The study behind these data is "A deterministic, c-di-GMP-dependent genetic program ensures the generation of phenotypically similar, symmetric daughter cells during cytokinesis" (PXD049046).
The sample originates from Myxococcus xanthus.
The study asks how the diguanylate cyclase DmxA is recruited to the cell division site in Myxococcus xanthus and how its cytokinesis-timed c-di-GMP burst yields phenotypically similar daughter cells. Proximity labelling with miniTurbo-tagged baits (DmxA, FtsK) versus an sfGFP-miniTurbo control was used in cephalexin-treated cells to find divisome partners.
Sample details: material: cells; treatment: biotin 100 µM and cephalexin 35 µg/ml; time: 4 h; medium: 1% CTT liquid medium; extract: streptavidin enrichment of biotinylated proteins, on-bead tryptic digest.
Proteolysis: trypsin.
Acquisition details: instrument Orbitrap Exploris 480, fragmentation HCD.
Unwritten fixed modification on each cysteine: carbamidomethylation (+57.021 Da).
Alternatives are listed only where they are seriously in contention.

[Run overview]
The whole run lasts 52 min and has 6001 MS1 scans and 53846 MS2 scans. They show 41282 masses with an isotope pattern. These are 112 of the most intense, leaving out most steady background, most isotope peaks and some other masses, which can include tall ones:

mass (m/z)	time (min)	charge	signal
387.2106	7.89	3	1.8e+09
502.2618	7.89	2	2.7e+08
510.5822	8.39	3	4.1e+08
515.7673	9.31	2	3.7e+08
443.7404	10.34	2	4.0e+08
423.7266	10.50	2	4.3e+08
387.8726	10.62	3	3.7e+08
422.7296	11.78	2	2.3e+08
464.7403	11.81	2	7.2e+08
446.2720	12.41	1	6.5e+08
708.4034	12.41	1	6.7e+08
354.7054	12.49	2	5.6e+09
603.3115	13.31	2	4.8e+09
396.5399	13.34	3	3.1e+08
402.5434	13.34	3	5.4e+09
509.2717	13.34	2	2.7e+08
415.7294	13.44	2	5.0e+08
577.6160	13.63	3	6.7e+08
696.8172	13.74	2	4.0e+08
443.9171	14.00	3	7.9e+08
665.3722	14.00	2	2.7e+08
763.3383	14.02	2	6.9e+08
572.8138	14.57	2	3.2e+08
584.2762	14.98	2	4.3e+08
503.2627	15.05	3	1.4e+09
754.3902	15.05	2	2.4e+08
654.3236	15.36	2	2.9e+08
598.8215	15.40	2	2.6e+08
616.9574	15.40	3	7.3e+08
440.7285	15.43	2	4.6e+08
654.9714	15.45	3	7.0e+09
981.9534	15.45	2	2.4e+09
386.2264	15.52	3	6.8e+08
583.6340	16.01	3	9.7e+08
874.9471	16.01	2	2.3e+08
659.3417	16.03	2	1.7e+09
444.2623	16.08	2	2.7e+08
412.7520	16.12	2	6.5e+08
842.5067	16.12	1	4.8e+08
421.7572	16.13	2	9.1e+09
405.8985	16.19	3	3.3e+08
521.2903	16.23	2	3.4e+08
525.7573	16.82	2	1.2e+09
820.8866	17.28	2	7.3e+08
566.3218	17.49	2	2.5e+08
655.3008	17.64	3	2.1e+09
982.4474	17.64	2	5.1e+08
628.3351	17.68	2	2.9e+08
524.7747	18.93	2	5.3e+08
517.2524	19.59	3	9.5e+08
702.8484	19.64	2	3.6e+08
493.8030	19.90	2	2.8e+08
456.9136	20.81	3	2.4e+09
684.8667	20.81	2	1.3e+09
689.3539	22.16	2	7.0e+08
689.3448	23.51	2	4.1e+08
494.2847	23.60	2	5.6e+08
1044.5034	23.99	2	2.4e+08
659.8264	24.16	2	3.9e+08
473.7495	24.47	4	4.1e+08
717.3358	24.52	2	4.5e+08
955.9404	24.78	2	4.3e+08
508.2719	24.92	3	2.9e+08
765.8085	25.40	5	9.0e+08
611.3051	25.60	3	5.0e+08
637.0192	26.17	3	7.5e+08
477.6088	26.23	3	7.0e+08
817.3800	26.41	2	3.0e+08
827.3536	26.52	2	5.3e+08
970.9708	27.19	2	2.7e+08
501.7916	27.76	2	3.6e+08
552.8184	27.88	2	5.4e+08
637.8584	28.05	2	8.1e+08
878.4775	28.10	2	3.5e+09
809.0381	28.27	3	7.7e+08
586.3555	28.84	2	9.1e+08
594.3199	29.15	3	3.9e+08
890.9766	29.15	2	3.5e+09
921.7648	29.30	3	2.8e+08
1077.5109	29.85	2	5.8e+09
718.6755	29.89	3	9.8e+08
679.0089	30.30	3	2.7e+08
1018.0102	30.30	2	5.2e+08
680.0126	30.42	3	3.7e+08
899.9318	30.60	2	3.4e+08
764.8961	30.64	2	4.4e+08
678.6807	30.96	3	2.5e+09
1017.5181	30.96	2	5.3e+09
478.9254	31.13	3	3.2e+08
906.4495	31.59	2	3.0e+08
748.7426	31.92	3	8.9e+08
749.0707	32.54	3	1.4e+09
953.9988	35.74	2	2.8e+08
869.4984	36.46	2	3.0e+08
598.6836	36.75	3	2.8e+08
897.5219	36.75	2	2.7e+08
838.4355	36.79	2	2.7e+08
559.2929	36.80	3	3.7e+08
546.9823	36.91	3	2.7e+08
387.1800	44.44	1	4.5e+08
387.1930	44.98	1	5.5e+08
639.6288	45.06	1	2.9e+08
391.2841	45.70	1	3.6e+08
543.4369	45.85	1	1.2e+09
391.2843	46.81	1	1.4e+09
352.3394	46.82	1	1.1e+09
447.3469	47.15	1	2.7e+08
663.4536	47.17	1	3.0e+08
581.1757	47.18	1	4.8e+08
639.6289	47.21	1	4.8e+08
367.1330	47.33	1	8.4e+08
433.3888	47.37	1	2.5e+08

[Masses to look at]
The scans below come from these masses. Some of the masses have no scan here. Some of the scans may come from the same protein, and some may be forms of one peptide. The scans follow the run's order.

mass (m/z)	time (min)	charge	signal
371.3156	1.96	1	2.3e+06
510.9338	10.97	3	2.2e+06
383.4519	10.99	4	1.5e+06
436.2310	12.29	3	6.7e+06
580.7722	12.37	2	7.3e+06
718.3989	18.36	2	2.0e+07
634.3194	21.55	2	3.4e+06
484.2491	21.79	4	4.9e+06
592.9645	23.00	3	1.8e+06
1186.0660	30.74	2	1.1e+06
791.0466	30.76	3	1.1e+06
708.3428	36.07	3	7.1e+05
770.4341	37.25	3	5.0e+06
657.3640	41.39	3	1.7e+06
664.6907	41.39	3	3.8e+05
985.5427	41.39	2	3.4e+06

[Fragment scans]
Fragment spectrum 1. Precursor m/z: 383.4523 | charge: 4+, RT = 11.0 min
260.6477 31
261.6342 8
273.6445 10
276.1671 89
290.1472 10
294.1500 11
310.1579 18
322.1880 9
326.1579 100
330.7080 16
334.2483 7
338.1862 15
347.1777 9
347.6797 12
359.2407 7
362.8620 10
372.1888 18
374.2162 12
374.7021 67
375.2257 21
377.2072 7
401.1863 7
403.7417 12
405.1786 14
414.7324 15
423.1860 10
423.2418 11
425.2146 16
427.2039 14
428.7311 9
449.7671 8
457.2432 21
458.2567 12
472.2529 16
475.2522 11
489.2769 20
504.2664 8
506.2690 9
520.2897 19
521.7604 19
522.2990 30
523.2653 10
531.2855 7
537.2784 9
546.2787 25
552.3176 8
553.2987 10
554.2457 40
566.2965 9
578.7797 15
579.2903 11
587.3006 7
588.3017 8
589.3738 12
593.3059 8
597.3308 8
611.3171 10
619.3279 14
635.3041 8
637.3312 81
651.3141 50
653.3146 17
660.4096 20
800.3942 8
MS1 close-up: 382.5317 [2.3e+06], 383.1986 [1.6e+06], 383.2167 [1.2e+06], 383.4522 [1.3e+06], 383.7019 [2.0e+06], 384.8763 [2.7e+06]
Best hit: AKEREELGENVTR (confidence 99%)
Protein: Uncharacterized protein (BHS09_18230, A0A4Y6B3E1)
Explained peaks:
260.6477 31 none
261.6342 8 none
273.6445 10 none
276.1671 89 y2
290.1472 10 none
294.1500 11 none
310.1579 18 none
322.1880 9 none
326.1579 100 none
330.7080 16 none
334.2483 7 none
338.1862 15 none
347.1777 9 none
347.6797 12 none
359.2407 7 none
362.8620 10 none
372.1888 18 b6(2+)
374.2162 12 none
374.7021 67 none
375.2257 21 none
377.2072 7 none
401.1863 7 none
403.7417 12 none
405.1786 14 none
414.7324 15 none
423.1860 10 none
423.2418 11 none
425.2146 16 none
427.2039 14 none
428.7311 9 b7(2+)
449.7671 8 none
457.2432 21 b8(2+)
458.2567 12 none
472.2529 16 y4-NH3
475.2522 11 none
489.2769 20 y4
504.2664 8 none
506.2690 9 none
520.2897 19 none
521.7604 19 b9(2+)
522.2990 30 none
523.2653 10 none
531.2855 7 none
537.2784 9 none
546.2787 25 none
552.3176 8 none
553.2987 10 none
554.2457 40 none
566.2965 9 none
578.7797 15 b10(2+)
579.2903 11 none
587.3006 7 none
588.3017 8 none
589.3738 12 none
593.3059 8 y10-NH3(2+)
597.3308 8 none
611.3171 10 none
619.3279 14 none
635.3041 8 none
637.3312 81 none
651.3141 50 none
653.3146 17 none
660.4096 20 none
800.3942 8 none

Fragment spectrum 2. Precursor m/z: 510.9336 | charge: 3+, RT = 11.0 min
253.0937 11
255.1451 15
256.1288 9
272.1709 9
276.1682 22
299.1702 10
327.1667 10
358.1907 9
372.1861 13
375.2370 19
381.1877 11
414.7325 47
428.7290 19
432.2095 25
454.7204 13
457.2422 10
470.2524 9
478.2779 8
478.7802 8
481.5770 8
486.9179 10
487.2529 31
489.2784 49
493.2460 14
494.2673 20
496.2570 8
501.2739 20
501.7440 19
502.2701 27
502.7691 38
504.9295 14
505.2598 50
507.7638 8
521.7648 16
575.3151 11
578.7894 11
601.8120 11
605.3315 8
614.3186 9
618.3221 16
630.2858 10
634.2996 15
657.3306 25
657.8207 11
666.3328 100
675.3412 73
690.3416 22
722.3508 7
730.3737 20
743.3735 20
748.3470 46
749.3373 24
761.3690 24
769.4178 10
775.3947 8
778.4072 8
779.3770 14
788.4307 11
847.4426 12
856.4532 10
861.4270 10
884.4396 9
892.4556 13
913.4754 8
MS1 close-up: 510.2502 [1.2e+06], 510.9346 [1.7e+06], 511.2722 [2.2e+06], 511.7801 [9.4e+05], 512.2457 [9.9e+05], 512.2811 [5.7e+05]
The same neutral mass as scan 1, in a different charge state and at about the same time. Recurring here: scan 1's b6(2+), b7(2+), b8(2+), b9(2+), b10(2+), y2 and y4.
Best hit: AKEREELGENVTR (confidence 99%)
Protein: Uncharacterized protein (BHS09_18230, A0A4Y6B3E1)
Explained peaks:
253.0937 11 none
255.1451 15 none
256.1288 9 none
272.1709 9 none
276.1682 22 y2
299.1702 10 none
327.1667 10 none
358.1907 9 none
372.1861 13 b6(2+)
375.2370 19 y3
381.1877 11 none
414.7325 47 none
428.7290 19 b7(2+)
432.2095 25 none
454.7204 13 none
457.2422 10 b8(2+)
470.2524 9 none
478.2779 8 none
478.7802 8 none
481.5770 8 none
486.9179 10 none
487.2529 31 y12(3+)
489.2784 49 y4
493.2460 14 none
494.2673 20 none
496.2570 8 none
501.2739 20 none
501.7440 19 none
502.2701 27 none
502.7691 38 none
504.9295 14 prec-H2O(3+)
505.2598 50 prec-NH3(3+)
507.7638 8 none
521.7648 16 b9(2+)
575.3151 11 none
578.7894 11 b10(2+)
601.8120 11 y10(2+)
605.3315 8 none
614.3186 9 b5
618.3221 16 y5
630.2858 10 none
634.2996 15 none
657.3306 25 y6-H2O
657.8207 11 y11-NH3(2+)
666.3328 100 y11(2+)
675.3412 73 y6
690.3416 22 none
722.3508 7 none
730.3737 20 y12(2+)
743.3735 20 b6
748.3470 46 none
749.3373 24 none
761.3690 24 none
769.4178 10 none
775.3947 8 none
778.4072 8 none
779.3770 14 none
788.4307 11 y7
847.4426 12 none
856.4532 10 b7
861.4270 10 none
884.4396 9 none
892.4556 13 none
913.4754 8 b8

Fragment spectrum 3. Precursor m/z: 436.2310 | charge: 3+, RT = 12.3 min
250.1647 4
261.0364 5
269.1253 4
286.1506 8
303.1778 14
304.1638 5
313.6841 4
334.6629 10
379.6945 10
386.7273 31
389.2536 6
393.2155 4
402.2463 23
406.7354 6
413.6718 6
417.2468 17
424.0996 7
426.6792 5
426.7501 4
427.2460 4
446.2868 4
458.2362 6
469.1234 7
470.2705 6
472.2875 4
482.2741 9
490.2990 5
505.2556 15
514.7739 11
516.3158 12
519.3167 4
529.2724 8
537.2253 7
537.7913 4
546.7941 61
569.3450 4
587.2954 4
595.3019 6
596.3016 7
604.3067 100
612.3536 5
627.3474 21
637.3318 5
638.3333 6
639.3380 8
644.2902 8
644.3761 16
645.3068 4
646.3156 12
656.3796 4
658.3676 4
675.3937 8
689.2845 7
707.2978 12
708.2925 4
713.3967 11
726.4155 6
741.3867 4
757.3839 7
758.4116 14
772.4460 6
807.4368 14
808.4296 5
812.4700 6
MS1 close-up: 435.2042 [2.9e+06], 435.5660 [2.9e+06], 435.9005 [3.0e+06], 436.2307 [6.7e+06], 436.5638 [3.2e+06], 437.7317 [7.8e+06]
Best hit: VDERPGYTTIR (confidence 99%)
Protein: prolyl oligopeptidase (pep, Q9X5N2)
Explained peaks:
250.1647 4 none
261.0364 5 none
269.1253 4 none
286.1506 8 none
303.1778 14 none
304.1638 5 none
313.6841 4 none
334.6629 10 none
379.6945 10 none
386.7273 31 none
389.2536 6 y3
393.2155 4 none
402.2463 23 none
406.7354 6 none
413.6718 6 none
417.2468 17 none
424.0996 7 none
426.6792 5 none
426.7501 4 none
427.2460 4 none
446.2868 4 none
458.2362 6 none
469.1234 7 none
470.2705 6 none
472.2875 4 y4-H2O
482.2741 9 y8(2+)
490.2990 5 y4
505.2556 15 none
514.7739 11 none
516.3158 12 none
519.3167 4 none
529.2724 8 none
537.2253 7 none
537.7913 4 y9-H2O(2+)
546.7941 61 y9(2+)
569.3450 4 none
587.2954 4 none
595.3019 6 y10-H2O(2+)
596.3016 7 none
604.3067 100 y10(2+)
612.3536 5 none
627.3474 21 none
637.3318 5 none
638.3333 6 none
639.3380 8 none
644.2902 8 none
644.3761 16 none
645.3068 4 none
646.3156 12 none
656.3796 4 none
658.3676 4 none
675.3937 8 none
689.2845 7 none
707.2978 12 none
708.2925 4 none
713.3967 11 none
726.4155 6 none
741.3867 4 none
757.3839 7 none
758.4116 14 none
772.4460 6 none
807.4368 14 y7
808.4296 5 none
812.4700 6 none

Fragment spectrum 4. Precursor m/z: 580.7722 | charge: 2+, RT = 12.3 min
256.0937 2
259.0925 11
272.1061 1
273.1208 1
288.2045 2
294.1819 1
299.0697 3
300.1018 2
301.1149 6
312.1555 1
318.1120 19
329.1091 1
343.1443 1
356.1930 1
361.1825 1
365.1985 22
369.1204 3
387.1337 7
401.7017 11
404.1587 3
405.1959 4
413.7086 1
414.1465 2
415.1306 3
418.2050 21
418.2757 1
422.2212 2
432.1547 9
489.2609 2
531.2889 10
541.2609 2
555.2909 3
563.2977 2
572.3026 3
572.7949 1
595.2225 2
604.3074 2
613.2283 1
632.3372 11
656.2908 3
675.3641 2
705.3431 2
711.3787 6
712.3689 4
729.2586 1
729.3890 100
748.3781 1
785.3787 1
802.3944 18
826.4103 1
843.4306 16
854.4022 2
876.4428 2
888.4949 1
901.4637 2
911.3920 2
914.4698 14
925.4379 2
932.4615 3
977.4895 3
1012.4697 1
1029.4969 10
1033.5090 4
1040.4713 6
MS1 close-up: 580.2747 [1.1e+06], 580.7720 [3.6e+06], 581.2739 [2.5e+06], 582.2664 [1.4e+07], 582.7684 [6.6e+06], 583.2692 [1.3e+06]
Best hit: MDANPTLGEGR (confidence 99%)
Protein: carbonic anhydrase (cynT, Q1D328)
Explained peaks:
256.0937 2 none
259.0925 11 none
272.1061 1 none
273.1208 1 none
288.2045 2 none
294.1819 1 none
299.0697 3 none
300.1018 2 b3-H2O
301.1149 6 int. DAN
312.1555 1 none
318.1120 19 b3
329.1091 1 none
343.1443 1 none
356.1930 1 y7-H2O(2+)
361.1825 1 y3
365.1985 22 y7(2+)
369.1204 3 none
387.1337 7 none
401.7017 11 none
404.1587 3 a4
405.1959 4 none
413.7086 1 y8-NH3(2+)
414.1465 2 b4-H2O
415.1306 3 b4-NH3
418.2050 21 y4
418.2757 1 none
422.2212 2 y8(2+)
432.1547 9 b4
489.2609 2 none
531.2889 10 y5
541.2609 2 none
555.2909 3 none
563.2977 2 none
572.3026 3 none
572.7949 1 none
595.2225 2 none
604.3074 2 none
613.2283 1 b6-NH3
632.3372 11 y6
656.2908 3 none
675.3641 2 none
705.3431 2 none
711.3787 6 y7-H2O
712.3689 4 y7-NH3
729.2586 1 none
729.3890 100 y7
748.3781 1 none
785.3787 1 none
802.3944 18 none
826.4103 1 y8-NH3
843.4306 16 y8
854.4022 2 none
876.4428 2 none
888.4949 1 none
901.4637 2 none
911.3920 2 b9-H2O
914.4698 14 y9
925.4379 2 none
932.4615 3 none
977.4895 3 none
1012.4697 1 y10-NH3
1029.4969 10 y10
1033.5090 4 none
1040.4713 6 none

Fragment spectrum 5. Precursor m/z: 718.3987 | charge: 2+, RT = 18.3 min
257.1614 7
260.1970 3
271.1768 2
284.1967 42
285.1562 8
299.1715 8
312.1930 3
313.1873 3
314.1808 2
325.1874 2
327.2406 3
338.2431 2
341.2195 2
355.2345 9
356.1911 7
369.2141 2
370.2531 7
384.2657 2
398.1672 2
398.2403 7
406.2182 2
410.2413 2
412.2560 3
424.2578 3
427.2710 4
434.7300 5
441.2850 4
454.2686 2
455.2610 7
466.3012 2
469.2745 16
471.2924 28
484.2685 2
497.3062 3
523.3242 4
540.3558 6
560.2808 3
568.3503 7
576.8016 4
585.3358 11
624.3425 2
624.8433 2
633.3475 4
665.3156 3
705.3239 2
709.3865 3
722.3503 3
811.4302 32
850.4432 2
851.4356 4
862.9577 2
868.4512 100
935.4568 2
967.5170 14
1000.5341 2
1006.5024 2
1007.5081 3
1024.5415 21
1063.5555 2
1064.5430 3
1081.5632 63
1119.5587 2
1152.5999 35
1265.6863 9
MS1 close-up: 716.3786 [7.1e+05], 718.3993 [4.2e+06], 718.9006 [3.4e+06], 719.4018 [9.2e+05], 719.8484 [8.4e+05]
Best hit: AVLAGGVGPENPNLK (confidence 99%)
Protein: carbonic anhydrase (cynT, Q1D328)
Explained peaks:
257.1614 7 none
260.1970 3 y2
271.1768 2 none
284.1967 42 b3
285.1562 8 int. AGGV
299.1715 8 int. LAGG
312.1930 3 none
313.1873 3 none
314.1808 2 none
325.1874 2 int. PNL
327.2406 3 a4
338.2431 2 none
341.2195 2 int. VLAG
355.2345 9 b4
356.1911 7 none
369.2141 2 none
370.2531 7 none
384.2657 2 none
398.1672 2 int. GPEN
398.2403 7 none
406.2182 2 y7(2+)
410.2413 2 none
412.2560 3 b5
424.2578 3 none
427.2710 4 none
434.7300 5 y8(2+)
441.2850 4 a6
454.2686 2 y4-NH3
455.2610 7 none
466.3012 2 none
469.2745 16 b6
471.2924 28 y4
484.2685 2 y9(2+)
497.3062 3 none
523.3242 4 none
540.3558 6 none
560.2808 3 none
568.3503 7 b7
576.8016 4 y12(2+)
585.3358 11 y5
624.3425 2 y13-H2O(2+)
624.8433 2 y13-H2O(2+) 13C
633.3475 4 y13(2+)
665.3156 3 none
705.3239 2 none
709.3865 3 prec-H2O(2+)
722.3503 3 none
811.4302 32 y7
850.4432 2 y8-H2O
851.4356 4 none
862.9577 2 none
868.4512 100 y8
935.4568 2 none
967.5170 14 y9
1000.5341 2 none
1006.5024 2 none
1007.5081 3 y10-NH3
1024.5415 21 y10
1063.5555 2 y11-H2O
1064.5430 3 y11-NH3
1081.5632 63 y11
1119.5587 2 none
1152.5999 35 y12
1265.6863 9 y13

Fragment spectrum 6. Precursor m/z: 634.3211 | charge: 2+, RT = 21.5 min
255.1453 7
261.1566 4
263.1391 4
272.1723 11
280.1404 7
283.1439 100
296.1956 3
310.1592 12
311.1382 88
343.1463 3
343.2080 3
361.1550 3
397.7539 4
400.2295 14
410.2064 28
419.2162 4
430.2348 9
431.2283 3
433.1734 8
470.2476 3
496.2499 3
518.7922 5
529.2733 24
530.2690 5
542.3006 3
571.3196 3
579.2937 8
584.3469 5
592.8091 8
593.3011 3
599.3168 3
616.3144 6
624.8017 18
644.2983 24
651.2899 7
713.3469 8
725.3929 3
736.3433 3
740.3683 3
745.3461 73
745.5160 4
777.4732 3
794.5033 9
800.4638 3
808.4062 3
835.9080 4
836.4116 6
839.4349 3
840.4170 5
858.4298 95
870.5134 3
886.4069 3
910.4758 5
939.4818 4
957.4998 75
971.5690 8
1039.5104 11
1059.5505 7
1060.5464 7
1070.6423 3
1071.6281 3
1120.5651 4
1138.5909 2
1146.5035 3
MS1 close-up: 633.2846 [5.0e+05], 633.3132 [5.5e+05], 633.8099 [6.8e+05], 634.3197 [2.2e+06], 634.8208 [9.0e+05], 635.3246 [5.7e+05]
Best hit: FYVLTDEGAPR (confidence 99%)
Protein: prolyl oligopeptidase (pep, Q9X5N2)
Explained peaks:
255.1453 7 y2-NH3
261.1566 4 none
263.1391 4 int. YV
272.1723 11 y2
280.1404 7 none
283.1439 100 a2
296.1956 3 none
310.1592 12 none
311.1382 88 b2
343.1463 3 none
343.2080 3 y3
361.1550 3 none
397.7539 4 none
400.2295 14 y4
410.2064 28 b3
419.2162 4 none
430.2348 9 none
431.2283 3 none
433.1734 8 none
470.2476 3 y9-H2O(2+)
496.2499 3 none
518.7922 5 none
529.2733 24 y5
530.2690 5 none
542.3006 3 none
571.3196 3 none
579.2937 8 none
584.3469 5 none
592.8091 8 none
593.3011 3 none
599.3168 3 none
616.3144 6 none
624.8017 18 none
644.2983 24 y6
651.2899 7 none
713.3469 8 none
725.3929 3 none
736.3433 3 none
740.3683 3 none
745.3461 73 y7
745.5160 4 none
777.4732 3 none
794.5033 9 none
800.4638 3 none
808.4062 3 none
835.9080 4 none
836.4116 6 none
839.4349 3 none
840.4170 5 y8-H2O
858.4298 95 y8
870.5134 3 none
886.4069 3 none
910.4758 5 none
939.4818 4 y9-H2O
957.4998 75 y9
971.5690 8 none
1039.5104 11 none
1059.5505 7 none
1060.5464 7 none
1070.6423 3 none
1071.6281 3 none
1120.5651 4 y10
1138.5909 2 none
1146.5035 3 none

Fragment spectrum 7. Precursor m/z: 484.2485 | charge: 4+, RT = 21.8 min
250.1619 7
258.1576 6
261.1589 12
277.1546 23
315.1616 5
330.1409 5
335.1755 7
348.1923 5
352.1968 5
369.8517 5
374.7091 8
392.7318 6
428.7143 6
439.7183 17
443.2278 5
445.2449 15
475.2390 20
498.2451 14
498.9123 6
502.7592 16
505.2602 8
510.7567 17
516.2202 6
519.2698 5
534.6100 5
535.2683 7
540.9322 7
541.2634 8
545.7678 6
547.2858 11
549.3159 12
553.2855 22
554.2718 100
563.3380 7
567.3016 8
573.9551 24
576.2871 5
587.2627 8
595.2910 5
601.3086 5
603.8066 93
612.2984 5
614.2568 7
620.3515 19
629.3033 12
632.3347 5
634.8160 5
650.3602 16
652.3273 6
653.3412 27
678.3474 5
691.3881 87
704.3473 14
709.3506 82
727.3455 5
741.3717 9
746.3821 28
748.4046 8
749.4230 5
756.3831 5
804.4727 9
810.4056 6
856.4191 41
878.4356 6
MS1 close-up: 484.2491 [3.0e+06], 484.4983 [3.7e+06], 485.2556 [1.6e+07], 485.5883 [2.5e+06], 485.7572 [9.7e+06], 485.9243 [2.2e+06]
Best hit: FKELFYTDSVSTPSRR with an M+1 precursor (confidence 85%); alternatively anything else (confidence 15%)
Protein: prolyl oligopeptidase (pep, Q9X5N2)
Explained peaks:
250.1619 7 none
258.1576 6 y4(2+)
261.1589 12 none
277.1546 23 none
315.1616 5 none
330.1409 5 none
335.1755 7 none
348.1923 5 none
352.1968 5 y6(2+)
369.8517 5 none
374.7091 8 none
392.7318 6 y7-H2O(2+)
428.7143 6 none
439.7183 17 none
443.2278 5 none
445.2449 15 y8(2+)
475.2390 20 none
498.2451 14 none
498.9123 6 none
502.7592 16 y9(2+)
505.2602 8 none
510.7567 17 none
516.2202 6 none
519.2698 5 none
534.6100 5 none
535.2683 7 none
540.9322 7 none
541.2634 8 none
545.7678 6 none
547.2858 11 none
549.3159 12 none
553.2855 22 y10(2+)
554.2718 100 none
563.3380 7 none
567.3016 8 none
573.9551 24 none
576.2871 5 none
587.2627 8 none
595.2910 5 none
601.3086 5 none
603.8066 93 none
612.2984 5 none
614.2568 7 none
620.3515 19 none
629.3033 12 none
632.3347 5 none
634.8160 5 y11(2+)
650.3602 16 none
652.3273 6 none
653.3412 27 none
678.3474 5 none
691.3881 87 none
704.3473 14 none
709.3506 82 none
727.3455 5 none
741.3717 9 none
746.3821 28 none
748.4046 8 none
749.4230 5 none
756.3831 5 y13-NH3(2+)
804.4727 9 none
810.4056 6 none
856.4191 41 none
878.4356 6 none

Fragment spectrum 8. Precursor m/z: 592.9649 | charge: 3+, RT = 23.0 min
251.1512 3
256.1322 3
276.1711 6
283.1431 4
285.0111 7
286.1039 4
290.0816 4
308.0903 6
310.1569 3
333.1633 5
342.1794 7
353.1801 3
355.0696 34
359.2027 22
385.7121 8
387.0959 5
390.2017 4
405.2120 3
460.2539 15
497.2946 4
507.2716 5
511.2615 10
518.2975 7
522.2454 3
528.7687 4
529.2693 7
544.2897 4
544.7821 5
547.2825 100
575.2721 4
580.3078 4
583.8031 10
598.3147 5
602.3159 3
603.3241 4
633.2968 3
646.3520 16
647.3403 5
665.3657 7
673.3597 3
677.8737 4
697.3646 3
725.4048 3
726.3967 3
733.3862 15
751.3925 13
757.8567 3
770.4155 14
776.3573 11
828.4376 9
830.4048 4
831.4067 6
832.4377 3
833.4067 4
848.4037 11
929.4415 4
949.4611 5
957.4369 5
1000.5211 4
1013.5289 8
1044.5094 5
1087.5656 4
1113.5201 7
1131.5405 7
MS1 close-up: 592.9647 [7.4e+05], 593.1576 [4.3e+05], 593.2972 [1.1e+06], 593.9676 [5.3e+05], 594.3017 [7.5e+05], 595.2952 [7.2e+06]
Best hit: FKELFYTDSVSTPSR (confidence 99%)
Protein: prolyl oligopeptidase (pep, Q9X5N2)
Explained peaks:
251.1512 3 none
256.1322 3 none
276.1711 6 b2
283.1431 4 none
285.0111 7 none
286.1039 4 none
290.0816 4 none
308.0903 6 none
310.1569 3 none
333.1633 5 none
342.1794 7 y3-NH3
353.1801 3 none
355.0696 34 none
359.2027 22 y3
385.7121 8 none
387.0959 5 none
390.2017 4 int. ELF
405.2120 3 b3
460.2539 15 y4
497.2946 4 none
507.2716 5 none
511.2615 10 none
518.2975 7 b4
522.2454 3 none
528.7687 4 none
529.2693 7 y5-H2O
544.2897 4 none
544.7821 5 none
547.2825 100 y5
575.2721 4 none
580.3078 4 none
583.8031 10 none
598.3147 5 none
602.3159 3 none
603.3241 4 none
633.2968 3 none
646.3520 16 y6
647.3403 5 none
665.3657 7 b5
673.3597 3 none
677.8737 4 none
697.3646 3 none
725.4048 3 none
726.3967 3 none
733.3862 15 y7
751.3925 13 none
757.8567 3 none
770.4155 14 none
776.3573 11 none
828.4376 9 b6
830.4048 4 y8-H2O
831.4067 6 none
832.4377 3 none
833.4067 4 none
848.4037 11 y8
929.4415 4 none
949.4611 5 y9
957.4369 5 none
1000.5211 4 none
1013.5289 8 none
1044.5094 5 b8
1087.5656 4 none
1113.5201 7 b9-H2O
1131.5405 7 b9

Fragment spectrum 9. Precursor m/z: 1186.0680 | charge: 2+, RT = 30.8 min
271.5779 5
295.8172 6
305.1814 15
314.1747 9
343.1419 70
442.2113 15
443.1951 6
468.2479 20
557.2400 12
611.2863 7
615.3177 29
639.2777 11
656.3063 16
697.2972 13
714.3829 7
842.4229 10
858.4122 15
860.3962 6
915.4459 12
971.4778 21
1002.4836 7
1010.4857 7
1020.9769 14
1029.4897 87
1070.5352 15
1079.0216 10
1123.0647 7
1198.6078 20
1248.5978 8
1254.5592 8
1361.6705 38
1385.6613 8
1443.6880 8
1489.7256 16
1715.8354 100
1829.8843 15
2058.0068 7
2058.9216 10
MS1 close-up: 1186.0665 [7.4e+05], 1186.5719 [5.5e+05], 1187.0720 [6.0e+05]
Best hit: VDVPMNPEQYQVEQVFYASK (confidence 99%)
Protein: prolyl oligopeptidase (pep, Q9X5N2)
Explained peaks:
271.5779 5 none
295.8172 6 none
305.1814 15 y3
314.1747 9 b3
343.1419 70 int. PMN
442.2113 15 int. VPMN
443.1951 6 int. DVPM
468.2479 20 y4
557.2400 12 none
611.2863 7 none
615.3177 29 y5
639.2777 11 b6-NH3
656.3063 16 b6
697.2972 13 int. PMNPEQ
714.3829 7 y6
842.4229 10 none
858.4122 15 y14(2+)
860.3962 6 none
915.4459 12 y15(2+)
971.4778 21 y8
1002.4836 7 none
1010.4857 7 none
1020.9769 14 y17-NH3(2+)
1029.4897 87 y17(2+)
1070.5352 15 y9
1079.0216 10 y18(2+)
1123.0647 7 none
1198.6078 20 y10
1248.5978 8 none
1254.5592 8 none
1361.6705 38 y11
1385.6613 8 none
1443.6880 8 none
1489.7256 16 y12
1715.8354 100 y14
1829.8843 15 y15
2058.0068 7 none
2058.9216 10 none

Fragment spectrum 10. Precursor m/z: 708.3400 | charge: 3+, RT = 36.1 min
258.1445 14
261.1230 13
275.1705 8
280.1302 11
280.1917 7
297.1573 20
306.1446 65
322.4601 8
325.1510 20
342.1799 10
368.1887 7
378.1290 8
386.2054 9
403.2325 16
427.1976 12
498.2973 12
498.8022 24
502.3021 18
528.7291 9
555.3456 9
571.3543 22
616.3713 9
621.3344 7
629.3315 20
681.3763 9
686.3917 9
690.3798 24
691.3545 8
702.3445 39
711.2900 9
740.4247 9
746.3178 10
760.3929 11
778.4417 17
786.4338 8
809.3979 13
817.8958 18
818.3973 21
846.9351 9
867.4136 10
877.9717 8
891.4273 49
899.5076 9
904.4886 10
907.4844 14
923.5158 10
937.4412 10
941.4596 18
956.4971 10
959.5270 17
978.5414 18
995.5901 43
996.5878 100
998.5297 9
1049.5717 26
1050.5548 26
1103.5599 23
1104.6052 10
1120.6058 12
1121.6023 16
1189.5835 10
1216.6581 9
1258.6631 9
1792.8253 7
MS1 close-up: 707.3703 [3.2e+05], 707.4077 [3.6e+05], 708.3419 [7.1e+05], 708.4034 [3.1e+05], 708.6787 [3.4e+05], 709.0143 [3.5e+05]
Best hit: QNVFDDFHAAAEYLVQQK (confidence 90%)
Protein: prolyl oligopeptidase (pep, Q9X5N2)
Explained peaks:
258.1445 14 y2-NH3
261.1230 13 none
275.1705 8 y2
280.1302 11 none
280.1917 7 none
297.1573 20 none
306.1446 65 none
322.4601 8 none
325.1510 20 b3-NH3
342.1799 10 b3
368.1887 7 none
378.1290 8 int. FDD
386.2054 9 y3-NH3
403.2325 16 y3
427.1976 12 none
498.2973 12 none
498.8022 24 none
502.3021 18 y4
528.7291 9 b9-H2O(2+)
555.3456 9 none
571.3543 22 none
616.3713 9 none
621.3344 7 none
629.3315 20 y11(2+)
681.3763 9 none
686.3917 9 none
690.3798 24 none
691.3545 8 none
702.3445 39 prec-H2O(3+)
711.2900 9 none
740.4247 9 none
746.3178 10 b13-NH3(2+)
760.3929 11 y13(2+)
778.4417 17 y6
786.4338 8 none
809.3979 13 y14-NH3(2+)
817.8958 18 y14(2+)
818.3973 21 y14(2+) 13C
846.9351 9 none
867.4136 10 none
877.9717 8 none
891.4273 49 y15(2+)
899.5076 9 none
904.4886 10 none
907.4844 14 y7
923.5158 10 none
937.4412 10 none
941.4596 18 none
956.4971 10 none
959.5270 17 none
978.5414 18 y8
995.5901 43 none
996.5878 100 none
998.5297 9 none
1049.5717 26 y9
1050.5548 26 none
1103.5599 23 y10-NH3
1104.6052 10 none
1120.6058 12 y10
1121.6023 16 y10 13C
1189.5835 10 none
1216.6581 9 none
1258.6631 9 none
1792.8253 7 none

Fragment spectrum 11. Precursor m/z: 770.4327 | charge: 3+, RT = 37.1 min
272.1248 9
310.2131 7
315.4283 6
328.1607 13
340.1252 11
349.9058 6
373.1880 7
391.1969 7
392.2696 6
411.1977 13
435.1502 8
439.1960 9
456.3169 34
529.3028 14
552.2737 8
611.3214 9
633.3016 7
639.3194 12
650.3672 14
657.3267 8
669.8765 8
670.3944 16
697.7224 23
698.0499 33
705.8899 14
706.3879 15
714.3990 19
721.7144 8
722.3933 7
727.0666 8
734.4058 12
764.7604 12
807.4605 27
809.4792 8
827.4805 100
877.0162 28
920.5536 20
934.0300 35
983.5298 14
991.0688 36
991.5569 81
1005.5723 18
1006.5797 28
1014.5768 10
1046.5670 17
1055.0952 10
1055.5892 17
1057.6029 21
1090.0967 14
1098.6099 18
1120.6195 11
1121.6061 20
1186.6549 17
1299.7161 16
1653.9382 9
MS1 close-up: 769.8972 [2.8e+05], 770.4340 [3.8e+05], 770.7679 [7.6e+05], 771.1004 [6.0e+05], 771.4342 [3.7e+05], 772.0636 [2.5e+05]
Best hit: LSQNNVLLQLEHISTYPLVK (confidence 99%)
Protein: carbonic anhydrase (cynT, Q1D328)
Explained peaks:
272.1248 9 none
310.2131 7 int. PLV
315.4283 6 none
328.1607 13 int. NNV
340.1252 11 none
349.9058 6 none
373.1880 7 none
391.1969 7 none
392.2696 6 none
411.1977 13 none
435.1502 8 none
439.1960 9 none
456.3169 34 y4
529.3028 14 y9(2+)
552.2737 8 none
611.3214 9 none
633.3016 7 none
639.3194 12 b6-NH3
650.3672 14 y11(2+)
657.3267 8 none
669.8765 8 none
670.3944 16 none
697.7224 23 none
698.0499 33 none
705.8899 14 y12-NH3(2+)
706.3879 15 y12-NH3(2+) 13C
714.3990 19 y12(2+)
721.7144 8 none
722.3933 7 none
727.0666 8 none
734.4058 12 none
764.7604 12 prec-NH3(3+)
807.4605 27 y7
809.4792 8 none
827.4805 100 y14(2+)
877.0162 28 y15(2+)
920.5536 20 y8
934.0300 35 y16(2+)
983.5298 14 none
991.0688 36 y17(2+)
991.5569 81 none
1005.5723 18 none
1006.5797 28 none
1014.5768 10 none
1046.5670 17 y18-NH3(2+)
1055.0952 10 y18(2+)
1055.5892 17 y18(2+) 13C
1057.6029 21 y9
1090.0967 14 y19-NH3(2+)
1098.6099 18 y19(2+)
1120.6195 11 none
1121.6061 20 none
1186.6549 17 y10
1299.7161 16 y11
1653.9382 9 y14

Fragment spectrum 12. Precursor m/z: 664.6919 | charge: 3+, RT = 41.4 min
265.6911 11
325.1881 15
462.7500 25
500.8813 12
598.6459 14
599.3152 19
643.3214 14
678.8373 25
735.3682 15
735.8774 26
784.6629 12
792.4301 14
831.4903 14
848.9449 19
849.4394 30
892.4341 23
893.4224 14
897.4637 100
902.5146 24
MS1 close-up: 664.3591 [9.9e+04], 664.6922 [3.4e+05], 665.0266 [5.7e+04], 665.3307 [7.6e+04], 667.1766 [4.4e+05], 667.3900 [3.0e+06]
Best hit: VVPNLLVSMDPGDLFVVR, carrying a sodium ion in place of a proton (+21.982 Da) at an undetermined site (confidence 40%); alternatively anything else (confidence 60%)
Protein: carbonic anhydrase (cynT, Q1D328), if the peptide is right
Explained peaks:
265.6911 11 none
325.1881 15 int. PNL
462.7500 25 y8(2+)
500.8813 12 none
598.6459 14 y16(3+)
599.3152 19 none
643.3214 14 none
678.8373 25 y12(2+)
735.3682 15 y13(2+)
735.8774 26 none
784.6629 12 none
792.4301 14 none
831.4903 14 none
848.9449 19 y15(2+)
849.4394 30 y15(2+) 13C
892.4341 23 none
893.4224 14 none
897.4637 100 y16(2+)
902.5146 24 none

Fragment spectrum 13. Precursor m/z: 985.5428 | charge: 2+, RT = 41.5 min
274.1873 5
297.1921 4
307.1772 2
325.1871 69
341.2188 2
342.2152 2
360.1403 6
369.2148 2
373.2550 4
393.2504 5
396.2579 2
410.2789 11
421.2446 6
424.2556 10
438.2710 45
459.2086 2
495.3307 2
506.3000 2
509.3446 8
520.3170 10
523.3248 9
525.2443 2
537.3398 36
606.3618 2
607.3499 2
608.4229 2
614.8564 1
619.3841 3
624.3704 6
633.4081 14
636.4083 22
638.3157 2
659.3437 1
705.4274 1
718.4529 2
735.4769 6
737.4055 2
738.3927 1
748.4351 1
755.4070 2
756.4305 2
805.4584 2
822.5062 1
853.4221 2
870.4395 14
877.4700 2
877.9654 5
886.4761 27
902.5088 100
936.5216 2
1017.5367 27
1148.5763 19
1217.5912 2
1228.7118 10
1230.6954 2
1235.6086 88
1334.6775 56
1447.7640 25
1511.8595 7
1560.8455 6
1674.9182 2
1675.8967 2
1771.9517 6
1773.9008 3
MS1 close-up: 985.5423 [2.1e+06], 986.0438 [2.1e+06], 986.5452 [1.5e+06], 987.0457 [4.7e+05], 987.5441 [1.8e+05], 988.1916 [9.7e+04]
Best hit: VVPNLLVSMDPGDLFVVR (confidence 99%)
Protein: carbonic anhydrase (cynT, Q1D328)
Explained peaks:
274.1873 5 y2
297.1921 4 none
307.1772 2 none
325.1871 69 int. PNL
341.2188 2 int. NLL
342.2152 2 none
360.1403 6 none
369.2148 2 none
373.2550 4 y3
393.2504 5 none
396.2579 2 none
410.2789 11 none
421.2446 6 none
424.2556 10 int. VPNL
438.2710 45 int. PNLL
459.2086 2 none
495.3307 2 a5
506.3000 2 b5-NH3
509.3446 8 none
520.3170 10 none
523.3248 9 b5
525.2443 2 none
537.3398 36 int. PNLLV
606.3618 2 none
607.3499 2 none
608.4229 2 none
614.8564 1 none
619.3841 3 b6-NH3
624.3704 6 int. PNLLVS
633.4081 14 y5
636.4083 22 b6
638.3157 2 none
659.3437 1 none
705.4274 1 none
718.4529 2 b7-NH3
735.4769 6 b7
737.4055 2 none
738.3927 1 none
748.4351 1 y6
755.4070 2 none
756.4305 2 none
805.4584 2 y7
822.5062 1 b8
853.4221 2 none
870.4395 14 none
877.4700 2 y16-H2O(2+)
877.9654 5 y16-NH3(2+)
886.4761 27 y16(2+)
902.5088 100 y8
936.5216 2 b9-NH3
1017.5367 27 y9
1148.5763 19 y10
1217.5912 2 y11-H2O
1228.7118 10 none
1230.6954 2 none
1235.6086 88 y11
1334.6775 56 y12
1447.7640 25 y13
1511.8595 7 none
1560.8455 6 y14
1674.9182 2 none
1675.8967 2 none
1771.9517 6 y16
1773.9008 3 none

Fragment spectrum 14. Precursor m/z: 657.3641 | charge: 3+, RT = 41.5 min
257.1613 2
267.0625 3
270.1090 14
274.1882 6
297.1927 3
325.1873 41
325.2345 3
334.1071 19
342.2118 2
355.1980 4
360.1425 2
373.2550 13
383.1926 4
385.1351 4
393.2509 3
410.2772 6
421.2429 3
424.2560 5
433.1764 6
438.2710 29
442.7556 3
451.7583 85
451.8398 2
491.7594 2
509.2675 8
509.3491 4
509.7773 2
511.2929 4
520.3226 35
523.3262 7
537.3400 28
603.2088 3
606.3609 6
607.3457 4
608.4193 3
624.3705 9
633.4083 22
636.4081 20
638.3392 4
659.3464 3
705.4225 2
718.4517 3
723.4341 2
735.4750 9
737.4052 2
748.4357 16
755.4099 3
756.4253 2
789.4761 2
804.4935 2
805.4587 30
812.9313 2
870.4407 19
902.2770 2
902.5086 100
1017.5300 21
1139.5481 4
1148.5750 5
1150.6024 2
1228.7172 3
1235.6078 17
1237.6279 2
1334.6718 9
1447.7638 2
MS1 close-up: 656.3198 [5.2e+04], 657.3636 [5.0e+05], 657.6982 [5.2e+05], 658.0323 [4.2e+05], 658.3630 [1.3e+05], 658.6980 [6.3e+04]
The same neutral mass as scan 13, in a different charge state and at about the same time. Recurring here: that scan's y6, y7, y8, y9, y10, y11, y12 and y13.
Best hit: VVPNLLVSMDPGDLFVVR (confidence 99%)
Protein: carbonic anhydrase (cynT, Q1D328)
Explained peaks:
257.1613 2 y2-NH3
267.0625 3 none
270.1090 14 int. DPG
274.1882 6 y2
297.1927 3 none
325.1873 41 int. PNL
325.2345 3 none
334.1071 19 int. SMD
342.2118 2 none
355.1980 4 none
360.1425 2 none
373.2550 13 y3
383.1926 4 int. PGDL
385.1351 4 int. DPGD
393.2509 3 none
410.2772 6 none
421.2429 3 none
424.2560 5 int. VPNL
433.1764 6 int. VSMD
438.2710 29 int. PNLL
442.7556 3 y8-H2O(2+)
451.7583 85 y8(2+)
451.8398 2 none
491.7594 2 none
509.2675 8 y9(2+)
509.3491 4 none
509.7773 2 none
511.2929 4 none
520.3226 35 y4
523.3262 7 b5
537.3400 28 int. PNLLV
603.2088 3 none
606.3609 6 none
607.3457 4 none
608.4193 3 none
624.3705 9 int. PNLLVS
633.4083 22 y5
636.4081 20 b6
638.3392 4 none
659.3464 3 none
705.4225 2 none
718.4517 3 b7-NH3
723.4341 2 none
735.4750 9 b7
737.4052 2 none
748.4357 16 y6
755.4099 3 none
756.4253 2 none
789.4761 2 none
804.4935 2 b8-H2O
805.4587 30 y7
812.9313 2 none
870.4407 19 none
902.2770 2 none
902.5086 100 y8
1017.5300 21 y9
1139.5481 4 none
1148.5750 5 y10
1150.6024 2 none
1228.7172 3 none
1235.6078 17 y11
1237.6279 2 none
1334.6718 9 y12
1447.7638 2 y13

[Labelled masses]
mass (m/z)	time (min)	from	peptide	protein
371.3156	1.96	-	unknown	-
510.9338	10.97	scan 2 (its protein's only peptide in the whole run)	AKEREELGENVTR	Uncharacterized protein (A0A4Y6B3E1) (rests on one peptide)
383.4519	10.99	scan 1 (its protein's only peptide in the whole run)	AKEREELGENVTR	Uncharacterized protein (A0A4Y6B3E1) (rests on one peptide)
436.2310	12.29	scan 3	VDERPGYTTIR	pep
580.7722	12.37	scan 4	MDANPTLGEGR	cynT
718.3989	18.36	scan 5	AVLAGGVGPENPNLK	cynT
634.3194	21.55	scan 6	FYVLTDEGAPR	pep
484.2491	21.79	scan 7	FKELFYTDSVSTPSRR with an M+1 precursor	pep
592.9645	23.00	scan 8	FKELFYTDSVSTPSR	pep
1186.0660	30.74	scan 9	VDVPMNPEQYQVEQVFYASK	pep
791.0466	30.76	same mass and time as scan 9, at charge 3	VDVPMNPEQYQVEQVFYASK	pep
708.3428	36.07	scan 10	QNVFDDFHAAAEYLVQQK	pep
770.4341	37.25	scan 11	LSQNNVLLQLEHISTYPLVK	cynT
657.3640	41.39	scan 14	VVPNLLVSMDPGDLFVVR	cynT
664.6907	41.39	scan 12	VVPNLLVSMDPGDLFVVR + a sodium ion in place of a proton (+21.982 Da) (site open) (only a guess)	cynT, if the peptide is right
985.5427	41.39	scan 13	VVPNLLVSMDPGDLFVVR	cynT

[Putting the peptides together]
- Scans 3, 6, 7, 8, 9 and 10: 6 peptides of prolyl oligopeptidase (pep, Q9X5N2). These scans cover residues 63-78, 195-205, 284-294, 406-425 and 503-520 of its 689 residues.
- Scans 4, 5, 11, 13 and 14: 4 peptides of carbonic anhydrase (cynT, Q1D328). These scans cover residues 44-61, 111-125, 138-148 and 154-173 of its 246 residues. Scan 12 may belong here too.